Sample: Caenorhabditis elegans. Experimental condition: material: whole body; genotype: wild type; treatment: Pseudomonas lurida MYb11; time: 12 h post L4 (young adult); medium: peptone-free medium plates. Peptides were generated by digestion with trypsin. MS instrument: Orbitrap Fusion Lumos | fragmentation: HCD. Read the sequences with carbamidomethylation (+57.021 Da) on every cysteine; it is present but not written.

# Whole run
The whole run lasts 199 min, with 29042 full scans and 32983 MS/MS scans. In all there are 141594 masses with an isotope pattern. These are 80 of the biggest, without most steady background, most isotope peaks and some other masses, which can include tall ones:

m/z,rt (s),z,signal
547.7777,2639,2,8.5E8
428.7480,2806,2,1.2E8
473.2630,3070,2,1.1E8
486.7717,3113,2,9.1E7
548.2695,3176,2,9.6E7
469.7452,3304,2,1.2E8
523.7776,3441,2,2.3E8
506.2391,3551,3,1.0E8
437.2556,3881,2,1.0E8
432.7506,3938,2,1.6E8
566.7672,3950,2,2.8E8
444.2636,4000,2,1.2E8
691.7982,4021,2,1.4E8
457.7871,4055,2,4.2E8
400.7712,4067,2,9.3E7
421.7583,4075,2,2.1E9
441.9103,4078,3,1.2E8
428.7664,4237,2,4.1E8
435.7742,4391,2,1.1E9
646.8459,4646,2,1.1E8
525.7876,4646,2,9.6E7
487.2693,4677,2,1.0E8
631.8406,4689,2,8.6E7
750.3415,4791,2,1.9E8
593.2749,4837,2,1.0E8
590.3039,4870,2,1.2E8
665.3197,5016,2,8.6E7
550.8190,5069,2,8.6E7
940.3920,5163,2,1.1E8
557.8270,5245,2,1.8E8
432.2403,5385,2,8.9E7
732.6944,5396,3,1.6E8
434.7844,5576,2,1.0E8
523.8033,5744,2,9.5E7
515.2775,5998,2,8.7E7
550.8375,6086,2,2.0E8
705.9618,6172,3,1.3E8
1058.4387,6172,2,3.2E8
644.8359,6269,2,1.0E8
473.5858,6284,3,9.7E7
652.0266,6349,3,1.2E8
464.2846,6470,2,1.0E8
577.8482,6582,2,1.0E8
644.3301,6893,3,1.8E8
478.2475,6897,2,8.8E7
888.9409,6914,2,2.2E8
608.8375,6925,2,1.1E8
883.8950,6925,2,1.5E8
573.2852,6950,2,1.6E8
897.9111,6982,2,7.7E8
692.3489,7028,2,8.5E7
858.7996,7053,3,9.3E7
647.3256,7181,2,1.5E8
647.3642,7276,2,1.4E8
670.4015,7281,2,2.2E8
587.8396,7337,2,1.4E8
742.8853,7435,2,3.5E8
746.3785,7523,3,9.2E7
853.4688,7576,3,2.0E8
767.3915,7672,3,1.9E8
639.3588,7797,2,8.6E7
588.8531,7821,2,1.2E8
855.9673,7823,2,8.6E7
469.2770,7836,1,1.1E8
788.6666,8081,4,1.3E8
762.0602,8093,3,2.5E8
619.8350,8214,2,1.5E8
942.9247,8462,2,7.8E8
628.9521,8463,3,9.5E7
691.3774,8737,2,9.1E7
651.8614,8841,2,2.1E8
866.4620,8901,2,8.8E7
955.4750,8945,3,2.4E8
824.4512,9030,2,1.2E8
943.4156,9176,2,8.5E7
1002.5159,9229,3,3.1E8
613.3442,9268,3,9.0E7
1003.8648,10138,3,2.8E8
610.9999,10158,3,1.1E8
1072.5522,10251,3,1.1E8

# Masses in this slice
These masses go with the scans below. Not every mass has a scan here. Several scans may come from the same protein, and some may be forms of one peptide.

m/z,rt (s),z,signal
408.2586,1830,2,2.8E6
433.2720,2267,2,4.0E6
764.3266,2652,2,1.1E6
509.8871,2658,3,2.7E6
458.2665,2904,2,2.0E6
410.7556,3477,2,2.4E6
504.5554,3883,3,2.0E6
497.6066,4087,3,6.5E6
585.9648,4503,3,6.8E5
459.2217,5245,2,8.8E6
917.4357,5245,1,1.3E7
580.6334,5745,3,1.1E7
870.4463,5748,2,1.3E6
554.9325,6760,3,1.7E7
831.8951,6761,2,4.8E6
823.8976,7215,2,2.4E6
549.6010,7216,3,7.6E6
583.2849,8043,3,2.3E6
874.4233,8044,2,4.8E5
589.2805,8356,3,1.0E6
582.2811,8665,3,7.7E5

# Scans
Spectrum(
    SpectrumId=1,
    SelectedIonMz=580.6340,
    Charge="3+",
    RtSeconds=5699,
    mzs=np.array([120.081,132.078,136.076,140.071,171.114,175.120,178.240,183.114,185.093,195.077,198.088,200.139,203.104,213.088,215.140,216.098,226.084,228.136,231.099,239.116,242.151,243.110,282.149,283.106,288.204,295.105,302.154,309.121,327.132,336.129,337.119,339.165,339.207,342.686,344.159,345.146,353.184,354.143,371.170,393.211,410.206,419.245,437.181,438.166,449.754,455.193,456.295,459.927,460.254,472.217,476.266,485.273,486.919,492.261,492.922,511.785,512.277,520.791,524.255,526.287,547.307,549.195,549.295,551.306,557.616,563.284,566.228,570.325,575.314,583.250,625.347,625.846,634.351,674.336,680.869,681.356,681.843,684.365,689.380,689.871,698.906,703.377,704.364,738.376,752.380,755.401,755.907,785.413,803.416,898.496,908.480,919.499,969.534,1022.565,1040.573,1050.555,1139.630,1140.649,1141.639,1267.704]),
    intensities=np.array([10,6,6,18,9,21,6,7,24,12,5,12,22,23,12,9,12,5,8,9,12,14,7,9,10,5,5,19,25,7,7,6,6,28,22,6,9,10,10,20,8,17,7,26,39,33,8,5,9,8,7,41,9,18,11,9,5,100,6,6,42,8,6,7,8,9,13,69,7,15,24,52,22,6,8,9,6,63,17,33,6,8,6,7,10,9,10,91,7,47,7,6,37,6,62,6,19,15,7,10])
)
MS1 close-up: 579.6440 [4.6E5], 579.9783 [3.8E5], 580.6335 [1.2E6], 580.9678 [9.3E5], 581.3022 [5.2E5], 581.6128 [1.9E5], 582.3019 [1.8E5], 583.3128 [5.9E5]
Top hit: ETNQQVAALTHQMIR
How sure: 0.99
Competing matches: none
Ions assigned: 171.114 = int. VA | 175.120 = y1 | 198.088 = int. TN-H2O | 200.139 = int. QV-CO | 203.104 = a2 | 213.088 = b2-H2O | 215.140 = int. LT | 216.098 = int. TN | 228.136 = int. QV | 231.099 = b2 | 239.116 = int. TH | 242.151 = int. VAA | 243.110 = int. NQ | 288.204 = y2 | 327.132 = b3-H2O | 342.686 = y5²⁺ | 344.159 = int. TNQ | 345.146 = b3 | 371.170 = int. NQQ | 393.211 = y6²⁺ | 419.245 = y3 | 449.754 = y7²⁺ | 455.193 = b4-H2O | 472.217 = int. TNQQ | 476.266 = y8-H2O²⁺ | 485.273 = y8²⁺ | 511.785 = y9-H2O²⁺ | 512.277 = y9-NH3²⁺ | 520.791 = y9²⁺ | 547.307 = y4 | 570.325 = y10²⁺ | 583.250 = b5-H2O | 625.347 = y11-H2O²⁺ | 625.846 = y11-NH3²⁺ | 634.351 = y11²⁺ | 684.365 = y5 | 689.380 = y12-H2O²⁺ | 689.871 = y12-NH3²⁺ | 755.401 = y13²⁺ | 755.907 = y13²⁺+i | 785.413 = y6 | 898.496 = y7 | 969.534 = y8 | 1022.565 = y9-H2O | 1040.573 = y9 | 1139.630 = y10 | 1267.704 = y11

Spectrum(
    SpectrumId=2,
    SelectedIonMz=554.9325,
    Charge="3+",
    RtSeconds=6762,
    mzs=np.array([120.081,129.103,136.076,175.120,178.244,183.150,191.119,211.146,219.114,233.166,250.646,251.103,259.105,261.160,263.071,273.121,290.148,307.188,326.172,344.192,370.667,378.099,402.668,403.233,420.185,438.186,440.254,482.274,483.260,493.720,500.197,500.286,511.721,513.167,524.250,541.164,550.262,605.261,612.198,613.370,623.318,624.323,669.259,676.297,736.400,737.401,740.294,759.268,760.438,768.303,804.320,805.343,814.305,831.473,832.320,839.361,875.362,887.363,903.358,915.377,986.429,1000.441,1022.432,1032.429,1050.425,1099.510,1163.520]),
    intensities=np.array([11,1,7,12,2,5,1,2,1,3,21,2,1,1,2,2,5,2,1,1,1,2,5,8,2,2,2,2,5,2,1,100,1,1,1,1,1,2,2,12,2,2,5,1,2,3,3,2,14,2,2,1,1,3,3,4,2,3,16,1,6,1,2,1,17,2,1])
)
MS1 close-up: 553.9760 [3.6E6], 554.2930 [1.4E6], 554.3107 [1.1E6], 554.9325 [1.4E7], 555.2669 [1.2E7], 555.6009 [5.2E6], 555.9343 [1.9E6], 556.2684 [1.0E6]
Top hit: YKDM(+15.99)DYAFLPIDR
How sure: 0.99
Competing matches: none
Ions assigned: 120.081 = Imm-F | 136.076 = Imm-Y | 175.120 = y1 | 183.150 = int. LP-CO | 191.119 = int. AF-CO | 211.146 = int. LP | 219.114 = int. AF | 233.166 = int. FL-CO | 250.646 = y4²⁺ | 261.160 = int. FL | 263.071 = int. DM(+15.99) | 273.121 = y2-NH3 | 290.148 = y2 | 307.188 = y5²⁺ | 326.172 = int. PID | 378.099 = int. DM(+15.99)D | 403.233 = y3 | 482.274 = y4-H2O | 483.260 = y4-NH3 | 500.286 = y4 | 541.164 = int. DM(+15.99)DY | 605.261 = b5-CH4SO | 613.370 = y5 | 669.259 = b5 | 760.438 = y6 | 814.305 = b6-H2O | 831.473 = y7 | 832.320 = b6 | 839.361 = b7-CH4SO | 875.362 = a7 | 903.358 = b7 | 986.429 = b8-CH4SO | 1022.432 = a8 | 1032.429 = b8-H2O | 1050.425 = b8 | 1099.510 = b9-CH4SO | 1163.520 = b9

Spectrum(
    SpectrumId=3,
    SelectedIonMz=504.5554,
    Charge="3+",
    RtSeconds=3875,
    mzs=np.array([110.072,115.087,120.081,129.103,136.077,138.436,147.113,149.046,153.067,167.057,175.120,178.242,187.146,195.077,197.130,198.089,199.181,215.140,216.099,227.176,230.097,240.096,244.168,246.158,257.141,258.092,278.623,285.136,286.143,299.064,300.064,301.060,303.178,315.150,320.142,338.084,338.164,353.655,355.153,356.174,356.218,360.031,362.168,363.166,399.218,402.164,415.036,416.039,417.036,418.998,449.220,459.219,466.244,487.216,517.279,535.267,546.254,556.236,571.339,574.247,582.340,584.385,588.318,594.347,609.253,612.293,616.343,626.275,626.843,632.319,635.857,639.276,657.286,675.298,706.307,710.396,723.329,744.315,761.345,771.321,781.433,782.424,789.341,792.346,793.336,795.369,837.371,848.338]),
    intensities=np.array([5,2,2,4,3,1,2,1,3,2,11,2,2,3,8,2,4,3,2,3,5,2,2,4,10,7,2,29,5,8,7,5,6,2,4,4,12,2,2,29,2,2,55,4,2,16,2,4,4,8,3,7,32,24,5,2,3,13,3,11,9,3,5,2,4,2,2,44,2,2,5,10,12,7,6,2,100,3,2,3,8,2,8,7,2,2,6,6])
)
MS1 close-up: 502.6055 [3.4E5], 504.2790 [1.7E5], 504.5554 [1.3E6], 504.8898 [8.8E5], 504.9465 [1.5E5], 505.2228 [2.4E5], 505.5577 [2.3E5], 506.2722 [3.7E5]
Top hit: HFAMSTNPCYQR
How sure: 0.99
Competing matches: none
Ions assigned: 110.072 = Imm-H | 120.081 = Imm-F | 136.077 = Imm-Y | 175.120 = y1 | 198.089 = int. TN-H2O | 216.099 = int. TN | 230.097 = int. PC-CO | 257.141 = a2 | 258.092 = int. PC | 278.623 = b5-H2O²⁺ | 285.136 = b2 | 303.178 = y2 | 338.164 = b3-H2O | 353.655 = y5-NH3²⁺ | 356.174 = b3 | 362.168 = y5²⁺ | 449.220 = y3-NH3 | 459.219 = a4 | 466.244 = y3 | 487.216 = b4 | 546.254 = a5 | 556.236 = b5-H2O | 574.247 = b5 | 609.253 = y4-NH3 | 626.275 = y4 | 657.286 = b6-H2O | 675.298 = b6 | 706.307 = y5-NH3 | 723.329 = y5 | 761.345 = a7 | 771.321 = b7-H2O | 789.341 = b7 | 837.371 = y6

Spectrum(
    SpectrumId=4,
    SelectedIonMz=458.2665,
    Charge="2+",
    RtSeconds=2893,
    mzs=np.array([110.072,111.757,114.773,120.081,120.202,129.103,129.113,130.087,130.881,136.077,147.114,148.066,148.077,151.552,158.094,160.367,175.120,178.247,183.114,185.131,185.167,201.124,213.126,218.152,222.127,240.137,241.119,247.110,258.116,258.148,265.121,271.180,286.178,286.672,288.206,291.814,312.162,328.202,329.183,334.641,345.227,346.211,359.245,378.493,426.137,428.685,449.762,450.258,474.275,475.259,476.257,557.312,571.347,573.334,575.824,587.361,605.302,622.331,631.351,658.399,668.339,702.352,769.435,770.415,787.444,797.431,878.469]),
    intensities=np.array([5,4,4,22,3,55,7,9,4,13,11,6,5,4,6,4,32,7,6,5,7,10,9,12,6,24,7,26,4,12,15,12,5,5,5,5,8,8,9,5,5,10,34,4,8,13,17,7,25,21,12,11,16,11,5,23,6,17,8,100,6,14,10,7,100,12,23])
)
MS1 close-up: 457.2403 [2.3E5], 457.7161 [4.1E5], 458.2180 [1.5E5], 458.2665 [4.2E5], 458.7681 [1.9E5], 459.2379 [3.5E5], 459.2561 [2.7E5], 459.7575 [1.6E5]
Top hit: KEAIDALR
How sure: 0.99
Competing matches: none
Ions assigned: 158.094 = y1-NH3 | 175.120 = y1 | 185.131 = int. AI | 213.126 = b4-NH3²⁺ | 240.137 = b2-H2O | 241.119 = b2-NH3 | 258.148 = b2 | 271.180 = y2-NH3 | 288.206 = y2 | 312.162 = b3-NH3 | 329.183 = b3 | 359.245 = y3 | 449.762 = precursor-NH3²⁺ | 474.275 = y4 | 587.361 = y5 | 658.399 = y6 | 769.435 = y7-H2O | 770.415 = y7-NH3 | 787.444 = y7

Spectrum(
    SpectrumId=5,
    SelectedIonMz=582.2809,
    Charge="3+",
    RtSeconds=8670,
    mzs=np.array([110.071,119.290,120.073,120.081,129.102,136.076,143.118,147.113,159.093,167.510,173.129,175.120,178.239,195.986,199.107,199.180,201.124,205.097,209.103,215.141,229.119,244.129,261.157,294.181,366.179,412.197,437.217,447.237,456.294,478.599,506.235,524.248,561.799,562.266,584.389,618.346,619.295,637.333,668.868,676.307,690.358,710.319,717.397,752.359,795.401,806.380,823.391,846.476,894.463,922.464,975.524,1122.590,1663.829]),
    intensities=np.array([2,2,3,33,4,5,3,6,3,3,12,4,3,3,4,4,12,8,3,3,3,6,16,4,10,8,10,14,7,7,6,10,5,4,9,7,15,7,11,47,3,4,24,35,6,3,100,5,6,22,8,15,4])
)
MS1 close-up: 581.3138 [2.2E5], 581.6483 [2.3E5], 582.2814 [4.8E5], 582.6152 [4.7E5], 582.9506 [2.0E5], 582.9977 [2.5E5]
Top hit: DLHASLDAVFGGN(+0.98)WNK
How sure: 0.99
Competing matches: none
Ions assigned: 110.071 = Imm-H | 120.081 = Imm-F | 129.102 = y1-H2O | 147.113 = y1 | 159.093 = Imm-W | 201.124 = a2 | 205.097 = int. FG | 209.103 = int. HA | 229.119 = b2 | 244.129 = y2-NH3 | 261.157 = y2 | 366.179 = b3 | 412.197 = b8²⁺ | 437.217 = b4 | 447.237 = y3 | 506.235 = b5-H2O | 524.248 = b5 | 562.266 = y4 | 637.333 = b6 | 676.307 = y6 | 752.359 = b7 | 795.401 = a8 | 823.391 = b8 | 922.464 = b9

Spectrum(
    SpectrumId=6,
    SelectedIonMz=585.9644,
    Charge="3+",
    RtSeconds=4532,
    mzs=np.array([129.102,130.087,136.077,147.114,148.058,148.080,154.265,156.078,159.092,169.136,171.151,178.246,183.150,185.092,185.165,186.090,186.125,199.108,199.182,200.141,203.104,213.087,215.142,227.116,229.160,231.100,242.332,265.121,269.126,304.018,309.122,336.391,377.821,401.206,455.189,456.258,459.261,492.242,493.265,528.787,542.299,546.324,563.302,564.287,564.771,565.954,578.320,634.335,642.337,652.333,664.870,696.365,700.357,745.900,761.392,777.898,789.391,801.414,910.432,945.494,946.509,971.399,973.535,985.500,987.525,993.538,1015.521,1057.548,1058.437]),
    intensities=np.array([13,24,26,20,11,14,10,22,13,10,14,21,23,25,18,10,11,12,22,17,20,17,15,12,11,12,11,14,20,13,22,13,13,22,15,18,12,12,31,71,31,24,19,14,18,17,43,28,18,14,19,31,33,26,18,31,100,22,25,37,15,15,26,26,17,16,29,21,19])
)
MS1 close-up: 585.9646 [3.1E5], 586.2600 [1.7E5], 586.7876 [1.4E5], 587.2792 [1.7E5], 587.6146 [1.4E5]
Compared with scan 1, the neutral mass is about 15.99 Da heavier. The peaks in common include that scan's b2. Shifted by that mass, divided by the ion's charge: scan 1's y4 to 563.302, y5 to 700.357, y6 to 801.414, y6²⁺ to 401.206, y8²⁺ to 493.265.
Top hit: ETNQQVAALTHQM(+15.99)IR
How sure: 0.99
Competing matches: none
Ions assigned: 203.104 = a2 | 213.087 = b2-H2O | 231.100 = b2 | 401.206 = y6²⁺ | 455.189 = b4-H2O | 493.265 = y8²⁺ | 528.787 = y9²⁺ | 546.324 = y10-CH4SO²⁺ | 563.302 = y4 | 578.320 = y10²⁺ | 642.337 = y11²⁺ | 652.333 = b12-H2O²⁺ | 700.357 = y5 | 801.414 = y6

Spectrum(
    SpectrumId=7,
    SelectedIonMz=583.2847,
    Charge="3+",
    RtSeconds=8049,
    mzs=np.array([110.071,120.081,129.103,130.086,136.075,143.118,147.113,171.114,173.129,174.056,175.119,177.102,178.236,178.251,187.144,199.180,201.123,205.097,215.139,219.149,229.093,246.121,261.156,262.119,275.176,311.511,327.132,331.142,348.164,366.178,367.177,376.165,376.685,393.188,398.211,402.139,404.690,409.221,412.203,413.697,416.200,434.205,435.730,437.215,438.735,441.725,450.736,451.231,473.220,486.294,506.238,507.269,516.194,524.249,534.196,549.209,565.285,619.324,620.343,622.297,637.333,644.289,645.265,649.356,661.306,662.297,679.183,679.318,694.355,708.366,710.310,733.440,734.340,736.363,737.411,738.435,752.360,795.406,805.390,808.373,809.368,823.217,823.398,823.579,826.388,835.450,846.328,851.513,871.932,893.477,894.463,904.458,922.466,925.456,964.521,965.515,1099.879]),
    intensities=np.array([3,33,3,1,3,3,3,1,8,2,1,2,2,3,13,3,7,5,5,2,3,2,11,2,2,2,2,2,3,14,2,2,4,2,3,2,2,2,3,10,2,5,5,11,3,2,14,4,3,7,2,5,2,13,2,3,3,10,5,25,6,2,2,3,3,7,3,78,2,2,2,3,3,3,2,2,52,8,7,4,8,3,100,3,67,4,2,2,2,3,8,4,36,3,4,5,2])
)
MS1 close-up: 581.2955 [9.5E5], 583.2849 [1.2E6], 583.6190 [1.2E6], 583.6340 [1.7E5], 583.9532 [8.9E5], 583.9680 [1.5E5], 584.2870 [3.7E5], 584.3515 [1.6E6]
Relative to scan 5, the neutral mass is about 3.01 Da heavier. The peaks in common include that scan's b5, b6, b7, b8, b8²⁺, b9, y1 and y2. Moved by the same mass: that scan's y6 to 679.318.
Top hit: DLHASLDAVFGGNW(+3.99)NK
How sure: 0.90
Competing matches: none
Ions assigned: 110.071 = Imm-H | 120.081 = Imm-F | 129.103 = y1-H2O | 130.086 = y1-NH3 | 143.118 = int. AV-CO | 147.113 = y1 | 171.114 = int. AV | 177.102 = int. FG-CO | 201.123 = a2 | 205.097 = int. FG | 229.093 = int. GGN | 261.156 = y2 | 262.119 = int. FGG | 348.164 = b3-H2O | 366.178 = b3 | 376.165 = int. FGGN | 376.685 = b7²⁺ | 409.221 = a4 | 412.203 = b8²⁺ | 413.697 = y7²⁺ | 434.205 = y3-NH3 | 437.215 = b4 | 451.231 = y3 | 506.238 = b5-H2O | 524.249 = b5 | 619.324 = b6-H2O | 622.297 = y5 | 637.333 = b6 | 662.297 = y6-NH3 | 679.318 = y6 | 752.360 = b7 | 795.406 = a8 | 805.390 = b8-H2O | 809.368 = y7-NH3 | 823.398 = b8 | 826.388 = y7 | 904.458 = b9-H2O | 922.466 = b9 | 925.456 = y8

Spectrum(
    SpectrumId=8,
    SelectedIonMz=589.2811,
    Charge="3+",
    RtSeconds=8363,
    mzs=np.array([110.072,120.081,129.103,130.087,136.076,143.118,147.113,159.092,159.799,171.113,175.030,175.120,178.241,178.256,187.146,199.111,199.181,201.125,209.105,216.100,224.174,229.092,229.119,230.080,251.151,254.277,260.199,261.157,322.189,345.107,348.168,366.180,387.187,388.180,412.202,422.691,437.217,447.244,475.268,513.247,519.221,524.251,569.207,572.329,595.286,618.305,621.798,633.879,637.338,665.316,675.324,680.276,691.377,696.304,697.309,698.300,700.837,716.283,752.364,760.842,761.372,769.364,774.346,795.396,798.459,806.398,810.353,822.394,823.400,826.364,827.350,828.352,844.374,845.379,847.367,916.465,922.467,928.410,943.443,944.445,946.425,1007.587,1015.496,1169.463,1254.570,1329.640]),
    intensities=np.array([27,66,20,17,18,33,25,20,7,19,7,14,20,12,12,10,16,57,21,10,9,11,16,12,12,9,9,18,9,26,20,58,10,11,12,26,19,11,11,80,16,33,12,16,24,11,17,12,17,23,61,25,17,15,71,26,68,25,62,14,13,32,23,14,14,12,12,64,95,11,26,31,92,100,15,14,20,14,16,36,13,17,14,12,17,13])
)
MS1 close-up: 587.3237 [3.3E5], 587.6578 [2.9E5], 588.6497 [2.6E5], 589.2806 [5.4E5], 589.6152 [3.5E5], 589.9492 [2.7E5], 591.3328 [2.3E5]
Top hit: unassigned

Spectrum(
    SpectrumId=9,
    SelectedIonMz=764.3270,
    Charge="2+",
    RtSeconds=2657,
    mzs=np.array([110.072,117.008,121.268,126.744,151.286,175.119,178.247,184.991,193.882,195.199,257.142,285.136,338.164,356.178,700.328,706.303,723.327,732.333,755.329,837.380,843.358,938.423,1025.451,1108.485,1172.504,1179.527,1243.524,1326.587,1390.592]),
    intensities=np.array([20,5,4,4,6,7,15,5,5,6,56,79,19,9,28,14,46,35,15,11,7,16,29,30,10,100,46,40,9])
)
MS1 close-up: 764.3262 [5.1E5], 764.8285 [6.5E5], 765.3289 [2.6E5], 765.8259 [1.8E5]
Against scan 3, this peptide measures about 16.00 Da heavier. The peaks in common include scan 3's b2, b3, y1, y5 and y6.
Top hit: HFAM(+15.99)STNPCYQR
How sure: 0.99
Competing matches: none
Ions assigned: 110.072 = Imm-H | 175.119 = y1 | 257.142 = a2 | 285.136 = b2 | 338.164 = b3-H2O | 356.178 = b3 | 706.303 = y5-NH3 | 723.327 = y5 | 732.333 = precursor-CH4SO²⁺ | 755.329 = precursor-H2O²⁺ | 837.380 = y6 | 938.423 = y7 | 1025.451 = y8 | 1108.485 = y9-CH4SO | 1172.504 = y9 | 1179.527 = y10-CH4SO | 1243.524 = y10 | 1390.592 = y11

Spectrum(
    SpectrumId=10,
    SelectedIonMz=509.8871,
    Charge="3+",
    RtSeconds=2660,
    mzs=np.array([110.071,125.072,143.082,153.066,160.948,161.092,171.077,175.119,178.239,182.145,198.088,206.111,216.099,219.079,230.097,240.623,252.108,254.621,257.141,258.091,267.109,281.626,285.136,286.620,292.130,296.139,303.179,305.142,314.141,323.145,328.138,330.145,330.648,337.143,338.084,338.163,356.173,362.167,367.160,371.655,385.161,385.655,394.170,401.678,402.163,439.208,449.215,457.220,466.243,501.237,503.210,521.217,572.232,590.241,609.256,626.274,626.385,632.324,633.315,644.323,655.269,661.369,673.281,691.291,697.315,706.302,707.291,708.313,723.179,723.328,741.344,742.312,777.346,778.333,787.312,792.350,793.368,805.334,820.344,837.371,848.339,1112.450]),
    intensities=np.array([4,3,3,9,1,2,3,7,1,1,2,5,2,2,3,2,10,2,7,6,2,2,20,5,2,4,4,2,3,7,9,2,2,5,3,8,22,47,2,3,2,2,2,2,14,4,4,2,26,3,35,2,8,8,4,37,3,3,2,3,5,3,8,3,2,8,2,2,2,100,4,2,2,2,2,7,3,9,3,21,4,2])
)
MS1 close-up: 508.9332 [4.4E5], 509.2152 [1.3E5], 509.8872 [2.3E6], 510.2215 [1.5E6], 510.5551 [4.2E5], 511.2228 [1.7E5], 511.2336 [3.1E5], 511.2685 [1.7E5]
The same neutral mass as scan 9, at another charge and at about the same time. Shared peaks include scan 9's b2, b3, y1, y5 and y6.
Top hit: HFAM(+15.99)STNPCYQR
How sure: 0.99
Competing matches: none
Ions assigned: 110.071 = Imm-H | 175.119 = y1 | 198.088 = int. TN-H2O | 216.099 = int. TN | 219.079 = int. AM(+15.99) | 230.097 = int. PC-CO | 252.108 = b4²⁺ | 257.141 = a2 | 258.091 = int. PC | 285.136 = b2 | 286.620 = b5-H2O²⁺ | 292.130 = int. YQ | 303.179 = y2 | 337.143 = b6-H2O²⁺ | 338.163 = b3-H2O | 356.173 = b3 | 362.167 = y5²⁺ | 439.208 = b4-CH4SO | 449.215 = y3-NH3 | 466.243 = y3 | 503.210 = b4 | 572.232 = b5-H2O | 590.241 = b5 | 626.274 = y4 | 673.281 = b6-H2O | 691.291 = b6 | 706.302 = y5-NH3 | 723.328 = y5 | 805.334 = b7 | 820.344 = y6-NH3 | 837.371 = y6

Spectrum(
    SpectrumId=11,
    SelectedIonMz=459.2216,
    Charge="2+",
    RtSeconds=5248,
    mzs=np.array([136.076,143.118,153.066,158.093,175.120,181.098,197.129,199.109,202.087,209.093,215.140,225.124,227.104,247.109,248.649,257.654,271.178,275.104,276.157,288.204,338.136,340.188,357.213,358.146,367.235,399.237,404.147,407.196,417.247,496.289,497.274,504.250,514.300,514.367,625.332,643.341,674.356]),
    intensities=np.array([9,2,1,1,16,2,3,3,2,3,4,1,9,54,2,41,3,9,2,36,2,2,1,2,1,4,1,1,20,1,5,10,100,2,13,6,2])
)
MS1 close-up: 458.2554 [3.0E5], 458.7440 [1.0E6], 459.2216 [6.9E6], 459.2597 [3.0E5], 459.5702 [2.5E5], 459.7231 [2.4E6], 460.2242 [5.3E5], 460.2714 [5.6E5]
Top hit: (-17.03)-QYEPEIR
How sure: 0.99
Competing matches: none
Ions assigned: 136.076 = Imm-Y | 158.093 = y1-NH3 | 175.120 = y1 | 199.109 = int. EP-CO | 209.093 = int. EP-H2O | 227.104 = int. EP | 247.109 = a2 | 248.649 = y4-H2O²⁺ | 257.654 = y4²⁺ | 271.178 = y2-NH3 | 275.104 = b2 | 288.204 = y2 | 340.188 = int. PEI | 399.237 = y3-H2O | 404.147 = b3 | 417.247 = y3 | 496.289 = y4-H2O | 497.274 = y4-NH3 | 514.300 = y4 | 625.332 = y5-H2O | 643.341 = y5

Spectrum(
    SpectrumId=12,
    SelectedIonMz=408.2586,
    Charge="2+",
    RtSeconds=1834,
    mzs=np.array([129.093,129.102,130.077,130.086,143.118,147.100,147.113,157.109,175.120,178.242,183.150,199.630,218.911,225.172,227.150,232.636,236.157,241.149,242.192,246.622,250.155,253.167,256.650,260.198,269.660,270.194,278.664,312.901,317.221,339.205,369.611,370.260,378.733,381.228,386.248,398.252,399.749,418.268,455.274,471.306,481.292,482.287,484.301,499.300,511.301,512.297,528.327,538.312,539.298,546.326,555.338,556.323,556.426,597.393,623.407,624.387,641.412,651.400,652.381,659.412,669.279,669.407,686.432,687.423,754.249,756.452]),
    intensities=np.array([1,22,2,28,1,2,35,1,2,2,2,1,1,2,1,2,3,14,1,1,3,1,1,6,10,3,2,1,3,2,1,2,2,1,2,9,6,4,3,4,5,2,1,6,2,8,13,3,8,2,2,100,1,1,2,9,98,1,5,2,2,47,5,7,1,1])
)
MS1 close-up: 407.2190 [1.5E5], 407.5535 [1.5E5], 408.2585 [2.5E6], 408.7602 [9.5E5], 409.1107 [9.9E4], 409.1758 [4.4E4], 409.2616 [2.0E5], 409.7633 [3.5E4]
Top hit: RIQTGIK
How sure: 0.99
Competing matches: none
Ions assigned: 129.102 = y1-H2O | 130.086 = y1-NH3 | 147.113 = y1 | 241.149 = b4-H2O²⁺ | 250.155 = b4²⁺ | 253.167 = b2-NH3 | 260.198 = y2 | 269.660 = b5-H2O²⁺ | 270.194 = b2 | 278.664 = b5²⁺ | 317.221 = y3 | 370.260 = a3 | 381.228 = b3-NH3 | 398.252 = b3 | 399.749 = precursor-NH3²⁺ | 418.268 = y4 | 471.306 = a4 | 481.292 = b4-H2O | 499.300 = b4 | 528.327 = a5 | 538.312 = b5-H2O | 539.298 = b5-NH3 | 546.326 = y5 | 556.323 = b5 | 641.412 = a6 | 651.400 = b6-H2O | 652.381 = b6-NH3 | 659.412 = y6 | 669.407 = b6

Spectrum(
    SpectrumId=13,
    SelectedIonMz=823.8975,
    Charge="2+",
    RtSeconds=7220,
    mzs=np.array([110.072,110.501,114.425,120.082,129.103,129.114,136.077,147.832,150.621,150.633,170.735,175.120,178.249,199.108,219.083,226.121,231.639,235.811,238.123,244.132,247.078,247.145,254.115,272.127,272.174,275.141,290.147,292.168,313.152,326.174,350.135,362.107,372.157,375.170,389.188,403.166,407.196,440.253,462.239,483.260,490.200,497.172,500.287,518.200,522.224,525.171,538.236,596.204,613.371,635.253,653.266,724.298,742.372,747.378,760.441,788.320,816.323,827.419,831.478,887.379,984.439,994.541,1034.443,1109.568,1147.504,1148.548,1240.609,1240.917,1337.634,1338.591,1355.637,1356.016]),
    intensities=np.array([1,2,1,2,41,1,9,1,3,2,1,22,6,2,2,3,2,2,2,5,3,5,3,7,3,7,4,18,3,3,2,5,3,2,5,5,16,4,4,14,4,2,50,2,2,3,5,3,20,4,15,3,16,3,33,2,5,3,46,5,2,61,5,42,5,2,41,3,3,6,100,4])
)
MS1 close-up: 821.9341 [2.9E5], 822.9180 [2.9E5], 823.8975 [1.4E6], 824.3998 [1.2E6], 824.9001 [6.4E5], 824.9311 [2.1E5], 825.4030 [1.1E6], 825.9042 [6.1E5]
Against scan 2, the neutral mass is about 16.00 Da lighter. The peaks in common include that scan's y1, y2, y4, y5, y6 and y7. Moved by the same mass: scan 2's b5 to 653.266, b6 to 816.323, b8 to 1034.443.
Top hit: YKDMDYAFLPIDR
How sure: 0.99
Competing matches: none
Ions assigned: 120.082 = Imm-F | 129.114 = Imm-R | 136.077 = Imm-Y | 175.120 = y1 | 219.083 = int. DM-CO | 244.132 = int. KD | 247.078 = int. DM | 275.141 = b2-NH3 | 290.147 = y2 | 292.168 = b2 | 326.174 = int. PID | 350.135 = int. DYA | 362.107 = int. DMD | 375.170 = int. KDM | 389.188 = b3-H2O | 407.196 = b3 | 483.260 = y4-NH3 | 490.200 = int. KDMD | 500.287 = y4 | 525.171 = int. DMDY | 538.236 = b4 | 613.371 = y5 | 635.253 = b5-H2O | 653.266 = b5 | 742.372 = y12²⁺ | 760.441 = y6 | 816.323 = b6 | 831.478 = y7 | 994.541 = y8 | 1034.443 = b8 | 1109.568 = y9 | 1240.609 = y10 | 1337.634 = y11-H2O | 1355.637 = y11

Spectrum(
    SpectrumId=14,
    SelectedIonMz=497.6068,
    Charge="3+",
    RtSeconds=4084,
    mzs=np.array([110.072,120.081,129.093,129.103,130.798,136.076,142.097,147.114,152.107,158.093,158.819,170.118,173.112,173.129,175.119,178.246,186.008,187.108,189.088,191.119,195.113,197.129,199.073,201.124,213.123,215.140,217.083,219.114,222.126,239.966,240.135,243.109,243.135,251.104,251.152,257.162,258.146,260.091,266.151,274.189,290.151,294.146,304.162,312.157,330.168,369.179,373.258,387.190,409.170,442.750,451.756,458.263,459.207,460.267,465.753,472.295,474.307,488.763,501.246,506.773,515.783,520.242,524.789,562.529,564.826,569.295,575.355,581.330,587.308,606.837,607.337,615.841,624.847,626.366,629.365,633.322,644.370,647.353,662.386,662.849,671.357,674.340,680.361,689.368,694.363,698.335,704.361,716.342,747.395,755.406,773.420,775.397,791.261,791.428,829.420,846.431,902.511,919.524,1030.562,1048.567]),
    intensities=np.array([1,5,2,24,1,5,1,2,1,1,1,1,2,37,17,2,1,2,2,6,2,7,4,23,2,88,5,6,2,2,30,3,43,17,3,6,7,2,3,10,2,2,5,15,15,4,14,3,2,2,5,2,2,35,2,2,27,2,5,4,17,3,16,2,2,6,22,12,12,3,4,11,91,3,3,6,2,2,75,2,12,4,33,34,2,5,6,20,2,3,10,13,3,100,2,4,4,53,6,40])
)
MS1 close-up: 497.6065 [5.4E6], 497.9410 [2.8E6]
Top hit: LESIEKESTTVVR
How sure: 0.50
Competing matches: LESLEKESTTVVR 0.50
The sequence fits with Ile and with Leu.
Ions assigned (top candidate): 158.093 = y1-NH3 | 173.129 = int. SI-CO | 175.119 = y1 | 189.088 = int. ST | 199.073 = int. ES-H2O | 201.124 = int. SI | 215.140 = a2 | 217.083 = int. ES | 240.135 = int. EK-H2O | 243.135 = b2 | 257.162 = y2-NH3 | 258.146 = int. EK | 274.189 = y2 | 312.157 = b3-H2O | 330.168 = b3 | 369.179 = int. EKE-H2O | 373.258 = y3 | 387.190 = int. EKE | 451.756 = y8-NH3²⁺ | 458.263 = int. SIEK | 460.267 = y8²⁺ | 474.307 = y4 | 515.783 = y9-H2O²⁺ | 524.789 = y9²⁺ | 575.355 = y5 | 581.330 = y10²⁺ | 615.841 = y11-H2O²⁺ | 624.847 = y11²⁺ | 644.370 = y6-H2O | 662.386 = y6 | 680.361 = y12-H2O²⁺ | 689.368 = y12²⁺ | 773.420 = y7-H2O | 791.428 = y7 | 919.524 = y8 | 1030.562 = y9-H2O | 1048.567 = y9

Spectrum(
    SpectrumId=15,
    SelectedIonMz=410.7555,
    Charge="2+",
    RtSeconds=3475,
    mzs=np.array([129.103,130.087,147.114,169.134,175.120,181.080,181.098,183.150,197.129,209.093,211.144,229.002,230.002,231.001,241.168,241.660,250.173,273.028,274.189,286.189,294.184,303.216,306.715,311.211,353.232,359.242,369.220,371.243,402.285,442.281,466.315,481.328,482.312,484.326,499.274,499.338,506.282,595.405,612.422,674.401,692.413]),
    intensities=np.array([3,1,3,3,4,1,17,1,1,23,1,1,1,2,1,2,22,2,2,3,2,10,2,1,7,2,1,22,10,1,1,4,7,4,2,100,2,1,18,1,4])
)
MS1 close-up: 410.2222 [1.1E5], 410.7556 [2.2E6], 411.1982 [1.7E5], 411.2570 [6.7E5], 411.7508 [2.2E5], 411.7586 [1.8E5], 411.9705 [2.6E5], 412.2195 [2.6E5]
Top hit: (-17.03)-QPLPVRK
How sure: 0.99
Competing matches: none
Ions assigned: 129.103 = y1-H2O | 130.087 = y1-NH3 | 147.114 = y1 | 169.134 = int. PV-CO | 181.098 = a2 | 183.150 = int. PL-CO | 197.129 = int. PV | 209.093 = b2 | 211.144 = int. PL | 241.660 = y4-NH3²⁺ | 250.173 = y4²⁺ | 286.189 = y2-NH3 | 294.184 = a3 | 303.216 = y2 | 306.715 = y5²⁺ | 353.232 = int. PVR | 402.285 = y3 | 466.315 = int. LPVR | 481.328 = y4-H2O | 482.312 = y4-NH3 | 499.338 = y4 | 612.422 = y5 | 674.401 = b6

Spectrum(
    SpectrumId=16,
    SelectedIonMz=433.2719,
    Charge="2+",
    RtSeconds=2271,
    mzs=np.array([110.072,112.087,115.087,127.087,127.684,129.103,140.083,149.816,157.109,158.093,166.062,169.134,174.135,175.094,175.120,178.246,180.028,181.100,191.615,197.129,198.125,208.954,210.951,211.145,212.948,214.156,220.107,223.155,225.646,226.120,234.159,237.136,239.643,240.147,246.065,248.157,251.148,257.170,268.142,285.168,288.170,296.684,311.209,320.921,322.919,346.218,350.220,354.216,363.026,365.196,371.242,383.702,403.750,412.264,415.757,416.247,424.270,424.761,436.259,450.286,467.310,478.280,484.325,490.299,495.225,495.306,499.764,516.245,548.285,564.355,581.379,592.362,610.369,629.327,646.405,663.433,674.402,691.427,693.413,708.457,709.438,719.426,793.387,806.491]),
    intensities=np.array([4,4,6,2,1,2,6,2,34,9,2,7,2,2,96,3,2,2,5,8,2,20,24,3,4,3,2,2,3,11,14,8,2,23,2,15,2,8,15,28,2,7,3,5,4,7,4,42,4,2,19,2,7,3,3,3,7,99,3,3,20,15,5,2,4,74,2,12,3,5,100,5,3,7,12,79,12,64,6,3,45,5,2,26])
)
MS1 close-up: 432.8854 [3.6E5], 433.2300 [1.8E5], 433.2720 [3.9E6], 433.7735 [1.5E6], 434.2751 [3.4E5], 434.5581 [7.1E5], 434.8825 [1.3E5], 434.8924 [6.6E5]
Top hit: RQPLPVR
How sure: 0.99
Competing matches: none
Ions assigned: 112.087 = Imm-R-NH3 | 157.109 = y1-H2O | 158.093 = y1-NH3 | 169.134 = int. PV-CO | 175.120 = y1 | 197.129 = int. PV | 198.125 = int. QP-CO | 211.145 = int. PL | 226.120 = int. QP | 239.643 = b4-NH3²⁺ | 248.157 = b4²⁺ | 257.170 = a2 | 268.142 = b2-NH3 | 285.168 = b2 | 288.170 = b5-NH3²⁺ | 296.684 = b5²⁺ | 346.218 = b6²⁺ | 354.216 = y3-NH3 | 365.196 = b3-NH3 | 371.242 = y3 | 424.270 = precursor-H2O²⁺ | 424.761 = precursor-NH3²⁺ | 436.259 = int. QPLP | 467.310 = a4 | 478.280 = b4-NH3 | 484.325 = y4 | 495.306 = b4 | 564.355 = y5-NH3 | 581.379 = y5 | 592.362 = b5 | 663.433 = a6 | 674.402 = b6-NH3 | 691.427 = b6 | 709.438 = y6

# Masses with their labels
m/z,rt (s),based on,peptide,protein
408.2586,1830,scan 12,RIQTGIK,vit-2
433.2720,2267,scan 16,RQPLPVR,vit-2 (or a close relative)
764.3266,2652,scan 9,HFAM(+15.99)STNPCYQR,vit-2
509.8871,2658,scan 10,HFAM(+15.99)STNPCYQR,vit-2
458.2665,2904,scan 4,KEAIDALR,vit-2 (or a close relative)
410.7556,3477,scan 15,(-17.03)-QPLPVRK,vit-2
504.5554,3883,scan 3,HFAMSTNPCYQR,vit-2
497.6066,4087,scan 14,LESIEKESTTVVR (I or L uncertain),vit-2 (or a close relative)
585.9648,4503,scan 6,ETNQQVAALTHQM(+15.99)IR,vit-2 (or a close relative)
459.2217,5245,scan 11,(-17.03)-QYEPEIR,vit-2 (or a close relative)
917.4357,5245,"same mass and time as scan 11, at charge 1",(-17.03)-QYEPEIR,vit-2 (or a close relative)
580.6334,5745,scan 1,ETNQQVAALTHQMIR,vit-2 (or a close relative)
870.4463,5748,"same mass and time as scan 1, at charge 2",ETNQQVAALTHQMIR,vit-2 (or a close relative)
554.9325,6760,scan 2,YKDM(+15.99)DYAFLPIDR,vit-2
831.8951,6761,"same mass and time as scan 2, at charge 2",YKDM(+15.99)DYAFLPIDR,vit-2
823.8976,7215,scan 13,YKDMDYAFLPIDR,vit-2
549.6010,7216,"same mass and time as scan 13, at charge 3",YKDMDYAFLPIDR,vit-2
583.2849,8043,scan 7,DLHASLDAVFGGNW(+3.99)NK,vit-2 (or a close relative)
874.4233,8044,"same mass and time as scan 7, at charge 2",DLHASLDAVFGGNW(+3.99)NK,vit-2 (or a close relative)
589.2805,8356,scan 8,unlabelled,-
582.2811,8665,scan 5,DLHASLDAVFGGN(+0.98)WNK,vit-2 (or a close relative)

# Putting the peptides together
- Scans 1, 2, 3, 4, 5, 6, 7, 9, 10, 11, 12, 13, 14, 15 and 16: 10 peptides of Vitellogenin-2 (vit-2, P05690). These scans cover residues 535-549, 571-577, 604-630, 686-701, 724-736, 739-745 and 776-788 of its 1613 residues. 6 of the peptides could also come from a close relative.